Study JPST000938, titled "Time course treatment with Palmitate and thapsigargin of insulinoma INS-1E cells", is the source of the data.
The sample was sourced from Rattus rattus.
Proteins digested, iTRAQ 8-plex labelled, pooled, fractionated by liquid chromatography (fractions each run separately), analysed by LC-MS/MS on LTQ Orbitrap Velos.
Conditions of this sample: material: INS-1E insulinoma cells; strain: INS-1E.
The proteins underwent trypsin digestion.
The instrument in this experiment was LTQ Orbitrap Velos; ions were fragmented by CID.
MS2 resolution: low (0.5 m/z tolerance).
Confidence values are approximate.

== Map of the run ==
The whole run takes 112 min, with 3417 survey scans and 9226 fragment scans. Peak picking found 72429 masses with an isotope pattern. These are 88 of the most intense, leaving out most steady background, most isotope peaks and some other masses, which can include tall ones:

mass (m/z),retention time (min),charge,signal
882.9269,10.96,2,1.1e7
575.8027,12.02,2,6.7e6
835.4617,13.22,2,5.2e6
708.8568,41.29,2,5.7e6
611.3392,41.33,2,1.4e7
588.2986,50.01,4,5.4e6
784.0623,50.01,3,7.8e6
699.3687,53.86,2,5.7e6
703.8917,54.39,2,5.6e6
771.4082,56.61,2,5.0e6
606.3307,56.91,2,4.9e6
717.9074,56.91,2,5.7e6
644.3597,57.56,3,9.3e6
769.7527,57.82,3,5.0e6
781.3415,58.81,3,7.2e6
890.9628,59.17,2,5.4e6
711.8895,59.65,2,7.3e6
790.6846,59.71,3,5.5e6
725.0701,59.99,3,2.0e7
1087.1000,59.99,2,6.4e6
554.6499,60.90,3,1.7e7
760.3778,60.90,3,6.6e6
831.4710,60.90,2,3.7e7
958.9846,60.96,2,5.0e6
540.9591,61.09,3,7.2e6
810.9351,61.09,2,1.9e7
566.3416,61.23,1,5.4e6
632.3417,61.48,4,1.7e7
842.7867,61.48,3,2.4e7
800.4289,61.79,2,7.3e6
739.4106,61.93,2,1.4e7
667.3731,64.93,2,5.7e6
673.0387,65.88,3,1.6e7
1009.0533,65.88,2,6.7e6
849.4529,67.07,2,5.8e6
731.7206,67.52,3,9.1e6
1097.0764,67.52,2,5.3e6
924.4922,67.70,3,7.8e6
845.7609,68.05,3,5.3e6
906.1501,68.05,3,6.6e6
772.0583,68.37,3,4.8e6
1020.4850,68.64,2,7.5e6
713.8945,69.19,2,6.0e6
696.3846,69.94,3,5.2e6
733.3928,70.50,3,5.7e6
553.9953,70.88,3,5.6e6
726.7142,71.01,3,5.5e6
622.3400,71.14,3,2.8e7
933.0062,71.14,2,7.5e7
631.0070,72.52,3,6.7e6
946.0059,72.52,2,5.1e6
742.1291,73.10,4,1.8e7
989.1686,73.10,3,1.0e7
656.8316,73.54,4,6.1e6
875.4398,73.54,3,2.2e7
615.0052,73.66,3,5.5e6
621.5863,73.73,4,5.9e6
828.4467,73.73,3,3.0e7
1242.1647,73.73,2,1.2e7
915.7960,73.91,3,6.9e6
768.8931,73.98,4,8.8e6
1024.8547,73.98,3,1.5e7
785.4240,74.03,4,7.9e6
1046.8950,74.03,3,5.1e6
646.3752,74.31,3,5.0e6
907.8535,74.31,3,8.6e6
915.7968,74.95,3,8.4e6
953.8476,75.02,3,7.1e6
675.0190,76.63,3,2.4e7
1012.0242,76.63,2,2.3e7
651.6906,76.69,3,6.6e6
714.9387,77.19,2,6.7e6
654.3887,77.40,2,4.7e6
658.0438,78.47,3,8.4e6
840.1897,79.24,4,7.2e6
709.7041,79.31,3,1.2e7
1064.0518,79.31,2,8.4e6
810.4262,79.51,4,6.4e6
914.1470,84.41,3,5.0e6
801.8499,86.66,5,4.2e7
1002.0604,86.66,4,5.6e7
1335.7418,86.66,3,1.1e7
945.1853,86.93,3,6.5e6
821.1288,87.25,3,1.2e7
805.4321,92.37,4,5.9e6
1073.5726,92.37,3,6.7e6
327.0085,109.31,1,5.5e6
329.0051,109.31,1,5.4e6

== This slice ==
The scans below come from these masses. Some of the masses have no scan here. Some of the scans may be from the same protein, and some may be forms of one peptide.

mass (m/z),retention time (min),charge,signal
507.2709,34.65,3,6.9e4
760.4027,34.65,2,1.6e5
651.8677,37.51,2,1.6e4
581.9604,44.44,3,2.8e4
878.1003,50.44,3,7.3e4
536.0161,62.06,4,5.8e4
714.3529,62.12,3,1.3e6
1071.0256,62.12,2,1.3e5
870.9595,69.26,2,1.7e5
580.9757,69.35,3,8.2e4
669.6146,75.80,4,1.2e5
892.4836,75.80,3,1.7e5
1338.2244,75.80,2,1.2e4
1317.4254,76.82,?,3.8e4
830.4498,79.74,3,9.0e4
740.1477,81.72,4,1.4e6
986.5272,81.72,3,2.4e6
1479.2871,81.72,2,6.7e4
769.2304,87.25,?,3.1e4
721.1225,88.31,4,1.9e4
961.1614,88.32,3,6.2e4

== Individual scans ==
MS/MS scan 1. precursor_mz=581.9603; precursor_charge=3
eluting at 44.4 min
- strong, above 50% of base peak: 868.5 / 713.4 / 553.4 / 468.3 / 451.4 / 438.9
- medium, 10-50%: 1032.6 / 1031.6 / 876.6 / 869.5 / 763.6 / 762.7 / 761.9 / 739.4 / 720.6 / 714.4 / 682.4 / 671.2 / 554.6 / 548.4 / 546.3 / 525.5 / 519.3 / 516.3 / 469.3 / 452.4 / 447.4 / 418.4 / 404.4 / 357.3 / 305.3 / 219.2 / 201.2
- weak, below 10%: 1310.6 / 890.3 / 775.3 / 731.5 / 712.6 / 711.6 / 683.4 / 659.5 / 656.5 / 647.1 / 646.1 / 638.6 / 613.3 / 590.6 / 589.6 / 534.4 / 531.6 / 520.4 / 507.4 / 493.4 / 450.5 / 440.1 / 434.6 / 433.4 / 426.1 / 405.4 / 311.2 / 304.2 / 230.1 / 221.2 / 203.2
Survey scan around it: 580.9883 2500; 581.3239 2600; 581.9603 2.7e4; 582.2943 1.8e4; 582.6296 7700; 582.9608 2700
Best match: [+304.2054]-VDYGEYM[+15.9949]DK[+304.2054] 99%
Source protein: Single-stranded DNA-binding protein, mitochondrial (Ssbp1, P28042, Rattus norvegicus)
Matched peaks: {"357.3": "y3 2+", "404.4": "b1", "405.4": "b1 iso1", "433.4": "y1-H2O", "438.9": "y4 2+", "451.4": "y1", "452.4": "y1 iso1", "507.4": "b6-H2O 2+", "516.3": "b6 2+", "519.3": "b2", "520.4": "b2 iso1", "548.4": "y2-H2O", "613.3": "y7 2+", "671.2": "y8 2+", "682.4": "b3", "683.4": "b3 iso1", "713.4": "y3", "714.4": "y3 iso1", "739.4": "b4", "868.5": "b5", "869.5": "b5 iso1", "876.6": "y4", "1031.6": "b6", "1032.6": "b6 iso1"}

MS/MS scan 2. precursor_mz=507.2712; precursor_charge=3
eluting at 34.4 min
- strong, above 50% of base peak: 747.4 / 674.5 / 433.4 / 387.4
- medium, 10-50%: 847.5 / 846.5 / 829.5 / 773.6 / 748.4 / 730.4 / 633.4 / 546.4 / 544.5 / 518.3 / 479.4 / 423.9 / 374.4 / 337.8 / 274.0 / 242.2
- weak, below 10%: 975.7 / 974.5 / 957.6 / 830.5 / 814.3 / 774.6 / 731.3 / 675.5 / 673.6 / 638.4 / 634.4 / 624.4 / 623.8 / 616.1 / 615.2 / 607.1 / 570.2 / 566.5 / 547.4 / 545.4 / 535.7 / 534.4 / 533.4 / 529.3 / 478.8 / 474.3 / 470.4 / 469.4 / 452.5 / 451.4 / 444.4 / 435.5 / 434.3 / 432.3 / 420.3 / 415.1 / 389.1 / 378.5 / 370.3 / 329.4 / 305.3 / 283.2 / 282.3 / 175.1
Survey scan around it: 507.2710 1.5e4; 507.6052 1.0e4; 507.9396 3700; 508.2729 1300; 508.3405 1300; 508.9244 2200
Best match: [+304.2054]-QIQVNDEDVR 99%
Source protein: Ras-related protein Rab-23 (Rab23, D3ZRM5, Rattus norvegicus)
Matched peaks: {"175.1": "y1", "337.8": "b3 2+", "374.4": "y6 2+", "387.4": "b4 2+", "389.1": "y3", "423.9": "y7 2+", "433.4": "b1", "434.3": "b1 iso1", "444.4": "b5 2+", "478.8": "y8-H2O 2+", "518.3": "y4", "544.5": "y9 2+", "546.4": "b2", "547.4": "b2 iso1", "566.5": "b7 2+", "633.4": "y5", "634.4": "y5 iso1", "673.6": "b9 2+", "674.5": "b3", "675.5": "b3 iso1", "730.4": "y6-NH3", "731.3": "y6-NH3 iso1", "747.4": "y6", "748.4": "y6 iso1", "773.6": "b4", "774.6": "b4 iso1", "846.5": "y7", "847.5": "y7 iso1", "974.5": "y8", "975.7": "y8 iso1"}

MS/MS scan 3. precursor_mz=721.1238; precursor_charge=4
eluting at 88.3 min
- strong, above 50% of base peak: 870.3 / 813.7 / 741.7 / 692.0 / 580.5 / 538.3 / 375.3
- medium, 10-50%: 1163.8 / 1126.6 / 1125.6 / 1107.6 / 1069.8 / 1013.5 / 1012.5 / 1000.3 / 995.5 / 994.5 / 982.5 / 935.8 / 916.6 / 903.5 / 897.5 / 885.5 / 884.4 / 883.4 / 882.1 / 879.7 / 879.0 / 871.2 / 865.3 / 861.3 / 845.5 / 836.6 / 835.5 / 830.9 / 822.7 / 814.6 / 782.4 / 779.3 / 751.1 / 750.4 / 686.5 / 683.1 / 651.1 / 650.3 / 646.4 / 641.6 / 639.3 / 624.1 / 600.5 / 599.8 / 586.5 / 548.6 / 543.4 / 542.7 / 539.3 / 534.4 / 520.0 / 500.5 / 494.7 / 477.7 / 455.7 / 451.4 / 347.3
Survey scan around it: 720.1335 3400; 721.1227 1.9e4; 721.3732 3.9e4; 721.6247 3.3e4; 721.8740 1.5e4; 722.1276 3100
Best match: [+304.2054]-HNVDDSLLTTVGSLLEDETYTVR 99%
Source protein: Receptor-type tyrosine-protein phosphatase S (Ptprs, Q64605, Rattus norvegicus)
Matched peaks: {"375.3": "y3", "538.3": "y4", "543.4": "b7 2+", "599.8": "b8 2+", "639.3": "y5", "650.3": "b9 2+", "692.0": "y12 2+", "741.7": "y13 2+", "750.4": "y6-H2O or b11 2+", "779.3": "b12 2+", "822.7": "b13 2+", "879.0": "b14 2+", "883.4": "y7", "884.4": "y7 iso1", "935.8": "b15 2+", "1000.3": "b16 2+", "1012.5": "y8", "1013.5": "y8 iso1", "1107.6": "y9-H2O", "1125.6": "y9", "1126.6": "y9 iso1", "1163.8": "y21 2+ or b19-H2O 2+"}

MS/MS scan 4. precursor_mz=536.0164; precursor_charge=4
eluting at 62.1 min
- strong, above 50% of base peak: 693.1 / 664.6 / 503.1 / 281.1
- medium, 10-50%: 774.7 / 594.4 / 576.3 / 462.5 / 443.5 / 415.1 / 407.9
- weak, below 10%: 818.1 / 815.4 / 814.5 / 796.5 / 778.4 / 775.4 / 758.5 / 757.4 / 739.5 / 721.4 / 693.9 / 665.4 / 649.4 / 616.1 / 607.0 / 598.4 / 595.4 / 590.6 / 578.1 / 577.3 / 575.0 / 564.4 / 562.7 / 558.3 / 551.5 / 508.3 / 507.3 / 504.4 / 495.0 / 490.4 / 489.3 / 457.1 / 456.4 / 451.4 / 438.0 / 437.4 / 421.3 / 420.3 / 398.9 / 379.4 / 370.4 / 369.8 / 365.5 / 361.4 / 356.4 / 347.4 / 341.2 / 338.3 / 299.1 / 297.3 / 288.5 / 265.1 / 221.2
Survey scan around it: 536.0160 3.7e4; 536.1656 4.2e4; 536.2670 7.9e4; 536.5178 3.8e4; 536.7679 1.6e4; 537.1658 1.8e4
Best match: [+304.2054]-DSSYGPEIDSHDFVLR 99%
Source protein: CMP-N-acetylneuraminate-beta-galactosamide-alpha-2,3-sialyltransferase 1 (St3gal1, Q6H8N0, Rattus norvegicus)
Matched peaks: {"370.4": "y3-NH3 or b4-H2O 2+", "407.9": "b5 2+", "420.3": "b1", "421.3": "b1 iso1", "443.5": "y11 3+", "462.5": "y12 3+", "489.3": "b2-H2O", "490.4": "b2-H2O iso1", "495.0": "y8 2+", "507.3": "b2", "551.5": "y9 2+", "576.3": "b3-H2O", "594.4": "b3", "595.4": "b3 iso1", "616.1": "y10 2+", "664.6": "y11 2+", "693.1": "y12 2+", "739.5": "b4-H2O", "757.4": "b4", "758.5": "b4 iso1", "774.7": "y13 2+", "796.5": "b5-H2O", "814.5": "b5", "815.4": "b5 iso1"}

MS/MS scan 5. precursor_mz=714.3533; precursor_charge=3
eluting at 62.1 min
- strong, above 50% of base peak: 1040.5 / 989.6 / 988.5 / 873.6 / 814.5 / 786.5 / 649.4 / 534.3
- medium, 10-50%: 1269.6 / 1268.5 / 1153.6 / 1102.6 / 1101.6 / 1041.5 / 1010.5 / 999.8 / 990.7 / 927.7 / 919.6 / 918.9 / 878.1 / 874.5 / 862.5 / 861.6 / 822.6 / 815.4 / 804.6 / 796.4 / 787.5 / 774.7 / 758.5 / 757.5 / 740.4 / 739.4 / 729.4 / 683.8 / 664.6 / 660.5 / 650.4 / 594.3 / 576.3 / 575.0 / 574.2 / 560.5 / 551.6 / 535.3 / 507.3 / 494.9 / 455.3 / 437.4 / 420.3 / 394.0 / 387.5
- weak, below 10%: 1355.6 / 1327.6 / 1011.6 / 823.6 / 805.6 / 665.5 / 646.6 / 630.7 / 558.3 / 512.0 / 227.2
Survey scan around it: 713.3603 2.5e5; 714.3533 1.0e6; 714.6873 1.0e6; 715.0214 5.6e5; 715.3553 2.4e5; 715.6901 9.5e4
Same neutral mass as scan 4, at another charge and at about the same time. Recurring here: scan 4's b2, b3, b4, b5, y8 2+, y9 2+, y11 2+ and y13 2+.
Best match: [+304.2054]-DSSYGPEIDSHDFVLR 99%
Source protein: CMP-N-acetylneuraminate-beta-galactosamide-alpha-2,3-sialyltransferase 1 (St3gal1, Q6H8N0, Rattus norvegicus)
Matched peaks: {"387.5": "y3", "394.0": "y6 2+", "420.3": "b1", "437.4": "y7 2+", "494.9": "y8 2+", "507.3": "b2", "534.3": "y4", "535.3": "y4 iso1", "551.6": "y9 2+", "576.3": "b3-H2O", "594.3": "b3", "649.4": "y5", "650.4": "y5 iso1", "664.6": "y11 2+", "729.4": "a4", "739.4": "b4-H2O", "740.4": "b4-H2O iso1", "757.5": "b4", "758.5": "b4 iso1", "774.7": "y13 2+", "786.5": "y6", "787.5": "y6 iso1", "796.4": "b5-H2O", "804.6": "b12 2+", "814.5": "b5", "815.4": "b5 iso1", "861.6": "y15 2+", "873.6": "y7", "874.5": "y7 iso1", "878.1": "b13 2+", "927.7": "b14 2+", "988.5": "y8", "989.6": "y8 iso1", "1040.5": "b7", "1041.5": "b7 iso1", "1101.6": "y9", "1102.6": "y9 iso1", "1153.6": "b8", "1268.5": "b9", "1269.6": "b9 iso1", "1327.6": "y11", "1355.6": "b10"}

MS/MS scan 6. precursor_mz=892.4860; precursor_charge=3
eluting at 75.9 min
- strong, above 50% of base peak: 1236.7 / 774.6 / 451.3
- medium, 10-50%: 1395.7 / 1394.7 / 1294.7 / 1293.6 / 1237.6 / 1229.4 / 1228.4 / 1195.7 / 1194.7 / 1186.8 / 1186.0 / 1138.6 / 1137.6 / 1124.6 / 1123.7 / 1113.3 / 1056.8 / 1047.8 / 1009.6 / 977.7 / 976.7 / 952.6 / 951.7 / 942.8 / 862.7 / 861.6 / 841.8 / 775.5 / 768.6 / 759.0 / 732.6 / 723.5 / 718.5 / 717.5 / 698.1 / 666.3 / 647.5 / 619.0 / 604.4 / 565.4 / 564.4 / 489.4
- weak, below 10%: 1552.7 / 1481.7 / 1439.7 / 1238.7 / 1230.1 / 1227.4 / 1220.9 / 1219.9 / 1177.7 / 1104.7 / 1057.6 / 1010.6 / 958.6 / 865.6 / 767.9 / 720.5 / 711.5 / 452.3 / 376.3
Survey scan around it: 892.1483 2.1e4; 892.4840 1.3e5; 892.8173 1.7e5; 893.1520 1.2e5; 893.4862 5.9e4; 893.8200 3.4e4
Best match: [+304.2054]-AIDIYEQVGTSAM[+15.9949]DSPLLK[+304.2054] 99%
Source protein: Alpha-soluble NSF attachment protein (Napa, P54921, Rattus norvegicus)
Matched peaks: {"376.3": "b1", "451.3": "y1", "452.3": "y1 iso1", "489.4": "b2", "564.4": "y2", "565.4": "y2 iso1", "604.4": "b3", "619.0": "b8 2+", "647.5": "b9 2+", "698.1": "b10 2+", "711.5": "y11-H2O 2+", "717.5": "b4", "718.5": "b4 iso1", "720.5": "y11 2+", "732.6": "b11-H2O 2+", "774.6": "y4", "775.5": "y4 iso1", "861.6": "y5", "862.7": "y5 iso1", "951.7": "b15 2+", "958.6": "y6-H2O", "976.7": "y6", "977.7": "y6 iso1", "1009.6": "b6", "1010.6": "b6 iso1", "1056.8": "b17 2+", "1113.3": "b18 2+", "1123.7": "y7", "1124.6": "y7 iso1", "1137.6": "b7", "1138.6": "b7 iso1", "1177.7": "y8-NH3", "1194.7": "y8", "1195.7": "y8 iso1", "1236.7": "b8", "1237.6": "b8 iso1", "1293.6": "b9", "1294.7": "b9 iso1", "1394.7": "b10", "1395.7": "b10 iso1", "1439.7": "y11", "1481.7": "b11", "1552.7": "b12"}

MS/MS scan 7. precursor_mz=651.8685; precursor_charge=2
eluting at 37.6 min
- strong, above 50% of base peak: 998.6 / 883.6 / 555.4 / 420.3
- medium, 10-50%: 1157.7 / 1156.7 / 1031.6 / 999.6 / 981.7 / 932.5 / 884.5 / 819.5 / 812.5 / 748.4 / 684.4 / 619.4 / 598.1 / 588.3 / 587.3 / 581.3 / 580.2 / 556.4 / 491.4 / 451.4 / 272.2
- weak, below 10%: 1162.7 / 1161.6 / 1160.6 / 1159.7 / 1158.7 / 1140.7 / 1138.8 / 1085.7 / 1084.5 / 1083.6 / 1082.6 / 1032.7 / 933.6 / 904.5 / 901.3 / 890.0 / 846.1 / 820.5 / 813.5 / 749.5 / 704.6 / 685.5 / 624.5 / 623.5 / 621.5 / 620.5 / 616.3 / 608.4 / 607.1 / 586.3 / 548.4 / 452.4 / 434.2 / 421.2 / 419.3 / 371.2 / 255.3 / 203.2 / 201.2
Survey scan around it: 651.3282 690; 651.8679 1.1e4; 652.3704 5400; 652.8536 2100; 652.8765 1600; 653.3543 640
Best match: [+304.2054]-DAQEALVPR 99%
Source protein: Transcription elongation factor A like 3 (Tceal6, M0RBL8, Rattus norvegicus)
Matched peaks: {"255.3": "y2-NH3", "272.2": "y2", "371.2": "y3", "420.3": "b1", "421.2": "b1 iso1", "491.4": "b2", "555.4": "y5", "556.4": "y5 iso1", "619.4": "b3", "620.5": "b3 iso1", "684.4": "y6", "685.5": "y6 iso1", "748.4": "b4", "749.5": "b4 iso1", "812.5": "y7", "813.5": "y7 iso1", "819.5": "b5", "820.5": "b5 iso1", "883.6": "y8", "884.5": "y8 iso1", "904.5": "a6", "932.5": "b6", "933.6": "b6 iso1", "1031.6": "b7", "1032.7": "b7 iso1"}

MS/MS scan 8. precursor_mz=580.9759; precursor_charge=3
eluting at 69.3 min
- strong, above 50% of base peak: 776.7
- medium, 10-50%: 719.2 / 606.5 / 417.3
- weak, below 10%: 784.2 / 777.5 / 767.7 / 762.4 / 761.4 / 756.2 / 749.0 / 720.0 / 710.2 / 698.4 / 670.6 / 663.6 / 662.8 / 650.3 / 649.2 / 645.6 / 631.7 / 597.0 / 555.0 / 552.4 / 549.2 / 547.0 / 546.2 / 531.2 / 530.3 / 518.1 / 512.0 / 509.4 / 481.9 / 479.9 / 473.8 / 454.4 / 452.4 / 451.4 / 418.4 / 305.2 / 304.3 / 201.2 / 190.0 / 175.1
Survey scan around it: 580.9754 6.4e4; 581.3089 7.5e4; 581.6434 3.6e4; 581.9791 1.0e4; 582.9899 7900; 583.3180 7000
Best match: [+42.0106]-M[+15.9949]DPFTEK[+304.2054]LLER 99%
Source protein: Anillin, actin binding protein (Anln, A0A8I6AE50, Rattus norvegicus)
Matched peaks: {"190.0": "b1", "304.3": "y2", "417.3": "y3", "418.4": "y3 iso1", "479.9": "y9 3+", "481.9": "y5 2+", "518.1": "y10 3+", "530.3": "y4", "531.2": "y4 iso1", "597.0": "y7 2+", "606.5": "b7 2+", "662.8": "b8 2+", "719.2": "y9 2+", "776.7": "y10 2+", "784.2": "b10 2+"}

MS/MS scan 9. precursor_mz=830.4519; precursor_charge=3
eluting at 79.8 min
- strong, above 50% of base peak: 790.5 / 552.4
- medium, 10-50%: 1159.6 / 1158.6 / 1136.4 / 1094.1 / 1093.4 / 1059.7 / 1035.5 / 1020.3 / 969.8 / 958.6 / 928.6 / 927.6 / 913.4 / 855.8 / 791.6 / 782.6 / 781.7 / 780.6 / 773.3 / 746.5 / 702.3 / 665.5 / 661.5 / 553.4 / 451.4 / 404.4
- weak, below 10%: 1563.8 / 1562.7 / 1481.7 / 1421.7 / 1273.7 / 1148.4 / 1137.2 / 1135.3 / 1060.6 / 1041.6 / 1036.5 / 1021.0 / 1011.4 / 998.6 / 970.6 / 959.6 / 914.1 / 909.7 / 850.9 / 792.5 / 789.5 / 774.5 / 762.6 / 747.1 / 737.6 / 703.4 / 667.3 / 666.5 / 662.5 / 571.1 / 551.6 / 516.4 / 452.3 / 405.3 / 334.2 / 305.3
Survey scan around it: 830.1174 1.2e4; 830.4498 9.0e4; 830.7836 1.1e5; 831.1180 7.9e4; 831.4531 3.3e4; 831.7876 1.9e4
Best match: [+304.2054]-VSGLEPATVDW[+31.9898]AFDLTK[+304.2054] 90%
Source protein: N-alpha-acetyltransferase 40 (Naa40, D3ZZQ5, Rattus norvegicus)
Matched peaks: {"404.4": "b1", "405.3": "b1 iso1", "451.4": "y1", "452.3": "y1 iso1", "552.4": "y2", "553.4": "y2 iso1", "571.1": "b9-H2O 2+", "661.5": "b4", "662.5": "b4 iso1", "665.5": "y3", "737.6": "b11-H2O 2+", "746.5": "b11 2+", "780.6": "y4", "781.7": "y4 iso1", "790.5": "b5", "791.6": "b5 iso1", "855.8": "b13 2+", "909.7": "y5-H2O", "913.4": "b14 2+", "927.6": "y5", "928.6": "y5 iso1", "958.6": "b7", "959.6": "b7 iso1", "969.8": "b15 2+", "998.6": "y6", "1011.4": "b16-H2O 2+", "1020.3": "b16 2+", "1041.6": "b8-H2O", "1059.7": "b8", "1060.6": "b8 iso1", "1158.6": "b9", "1159.6": "b9 iso1", "1273.7": "b10", "1562.7": "b12", "1563.8": "b12 iso1"}

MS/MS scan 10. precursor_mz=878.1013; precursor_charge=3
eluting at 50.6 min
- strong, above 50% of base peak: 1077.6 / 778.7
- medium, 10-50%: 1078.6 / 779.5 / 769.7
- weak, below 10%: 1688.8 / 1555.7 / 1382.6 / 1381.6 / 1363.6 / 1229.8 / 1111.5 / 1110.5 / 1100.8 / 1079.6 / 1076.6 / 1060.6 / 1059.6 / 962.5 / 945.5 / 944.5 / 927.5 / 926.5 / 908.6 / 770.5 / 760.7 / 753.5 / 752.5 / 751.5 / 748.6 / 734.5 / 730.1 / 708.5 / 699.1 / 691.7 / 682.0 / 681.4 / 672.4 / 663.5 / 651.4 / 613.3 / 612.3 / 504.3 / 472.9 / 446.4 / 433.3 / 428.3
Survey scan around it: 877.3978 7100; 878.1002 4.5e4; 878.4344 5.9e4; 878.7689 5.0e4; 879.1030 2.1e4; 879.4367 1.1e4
Best match: [+304.2054]-QAFTPIDPPSGSADASPAGDRDR 99%
Source protein: Hamartin (Tsc1, Q9Z136, Rattus norvegicus)
Matched peaks: {"428.3": "y3-H2O", "433.3": "b1", "472.9": "y9 2+", "504.3": "b2", "651.4": "b3", "681.4": "y14 2+", "734.5": "b4-H2O", "752.5": "b4", "753.5": "b4 iso1", "769.7": "y16-H2O 2+", "778.7": "y16 2+", "926.5": "y9-H2O", "927.5": "y9-H2O iso1", "944.5": "y9", "945.5": "y9 iso1", "1077.6": "b7", "1078.6": "b7 iso1"}

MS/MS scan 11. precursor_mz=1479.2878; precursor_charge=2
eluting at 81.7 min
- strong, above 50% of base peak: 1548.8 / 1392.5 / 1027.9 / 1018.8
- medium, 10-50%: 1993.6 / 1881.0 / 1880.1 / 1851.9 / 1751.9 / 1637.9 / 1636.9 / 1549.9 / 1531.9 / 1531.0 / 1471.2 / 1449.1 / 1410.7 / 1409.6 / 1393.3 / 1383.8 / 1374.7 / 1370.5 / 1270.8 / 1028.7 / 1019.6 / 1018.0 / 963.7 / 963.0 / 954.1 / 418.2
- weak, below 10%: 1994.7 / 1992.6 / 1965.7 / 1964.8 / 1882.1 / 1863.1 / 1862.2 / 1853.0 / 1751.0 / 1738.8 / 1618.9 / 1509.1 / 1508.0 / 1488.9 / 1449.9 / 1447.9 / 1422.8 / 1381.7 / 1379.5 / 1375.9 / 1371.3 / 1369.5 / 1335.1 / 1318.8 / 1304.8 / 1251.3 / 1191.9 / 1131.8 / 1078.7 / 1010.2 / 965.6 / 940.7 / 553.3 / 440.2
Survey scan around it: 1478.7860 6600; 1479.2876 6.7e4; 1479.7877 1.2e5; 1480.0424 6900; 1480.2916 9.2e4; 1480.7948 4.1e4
Best match: [+42.0106]-ASVGTLAFDEYGRPFLIIK[+304.2054]DQDR 99%
Source protein: T-complex protein 1 subunit epsilon (Cct5, Q68FQ0, Rattus norvegicus)
Matched peaks: {"418.2": "y3", "440.2": "b5-H2O", "553.3": "b6-H2O", "940.7": "b17 2+", "954.1": "y13-H2O 2+", "963.0": "y13 2+", "965.6": "y5", "1018.8": "y14-H2O 2+", "1027.9": "y14 2+", "1078.7": "y6", "1191.9": "y7", "1270.8": "b20 2+", "1304.8": "y8", "1370.5": "y21-H2O 2+", "1379.5": "y21 2+", "1381.7": "a13", "1392.5": "b22 2+", "1409.6": "b13", "1410.7": "b13 iso1", "1422.8": "y22 2+", "1471.2": "parent-NH3 2+", "1488.9": "b14-H2O", "1531.0": "y10-H2O", "1548.8": "y10", "1549.9": "y10 iso1", "1636.9": "b15-NH3", "1637.9": "b15-NH3 iso1", "1738.8": "a16", "1851.9": "a17", "1880.1": "b17", "1881.0": "b17 iso1"}

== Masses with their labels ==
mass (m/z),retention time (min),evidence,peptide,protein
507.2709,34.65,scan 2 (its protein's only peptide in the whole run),[+304.2054]-QIQVNDEDVR,Rab23 (rests on one peptide)
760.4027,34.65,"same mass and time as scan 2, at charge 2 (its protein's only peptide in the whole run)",[+304.2054]-QIQVNDEDVR,Rab23 (rests on one peptide)
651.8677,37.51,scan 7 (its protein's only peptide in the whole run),[+304.2054]-DAQEALVPR,Tceal6 (rests on one peptide)
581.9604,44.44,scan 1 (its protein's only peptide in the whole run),[+304.2054]-VDYGEYM[+15.9949]DK[+304.2054],Ssbp1 (rests on one peptide)
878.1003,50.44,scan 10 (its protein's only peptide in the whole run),[+304.2054]-QAFTPIDPPSGSADASPAGDRDR,Tsc1 (rests on one peptide)
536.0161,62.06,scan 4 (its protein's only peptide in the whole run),[+304.2054]-DSSYGPEIDSHDFVLR,St3gal1 (rests on one peptide)
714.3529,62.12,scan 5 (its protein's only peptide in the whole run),[+304.2054]-DSSYGPEIDSHDFVLR,St3gal1 (rests on one peptide)
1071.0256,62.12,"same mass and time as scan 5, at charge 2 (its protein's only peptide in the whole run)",[+304.2054]-DSSYGPEIDSHDFVLR,St3gal1 (rests on one peptide)
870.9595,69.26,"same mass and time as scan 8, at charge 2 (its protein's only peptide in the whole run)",[+42.0106]-M[+15.9949]DPFTEK[+304.2054]LLER,Anln (rests on one peptide)
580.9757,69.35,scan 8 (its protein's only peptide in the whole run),[+42.0106]-M[+15.9949]DPFTEK[+304.2054]LLER,Anln (rests on one peptide)
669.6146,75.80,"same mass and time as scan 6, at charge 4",[+304.2054]-AIDIYEQVGTSAM[+15.9949]DSPLLK[+304.2054],Napa
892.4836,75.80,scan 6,[+304.2054]-AIDIYEQVGTSAM[+15.9949]DSPLLK[+304.2054],Napa
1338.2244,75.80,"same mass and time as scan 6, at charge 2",[+304.2054]-AIDIYEQVGTSAM[+15.9949]DSPLLK[+304.2054],Napa
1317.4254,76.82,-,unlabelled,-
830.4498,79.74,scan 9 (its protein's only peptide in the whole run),[+304.2054]-VSGLEPATVDW[+31.9898]AFDLTK[+304.2054],Naa40 (rests on one peptide)
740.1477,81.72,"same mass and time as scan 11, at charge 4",[+42.0106]-ASVGTLAFDEYGRPFLIIK[+304.2054]DQDR,Cct5
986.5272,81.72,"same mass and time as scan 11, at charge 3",[+42.0106]-ASVGTLAFDEYGRPFLIIK[+304.2054]DQDR,Cct5
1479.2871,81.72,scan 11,[+42.0106]-ASVGTLAFDEYGRPFLIIK[+304.2054]DQDR,Cct5
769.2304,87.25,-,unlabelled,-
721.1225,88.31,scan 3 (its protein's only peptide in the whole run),[+304.2054]-HNVDDSLLTTVGSLLEDETYTVR,Ptprs (rests on one peptide)
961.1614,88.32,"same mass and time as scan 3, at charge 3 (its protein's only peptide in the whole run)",[+304.2054]-HNVDDSLLTTVGSLLEDETYTVR,Ptprs (rests on one peptide)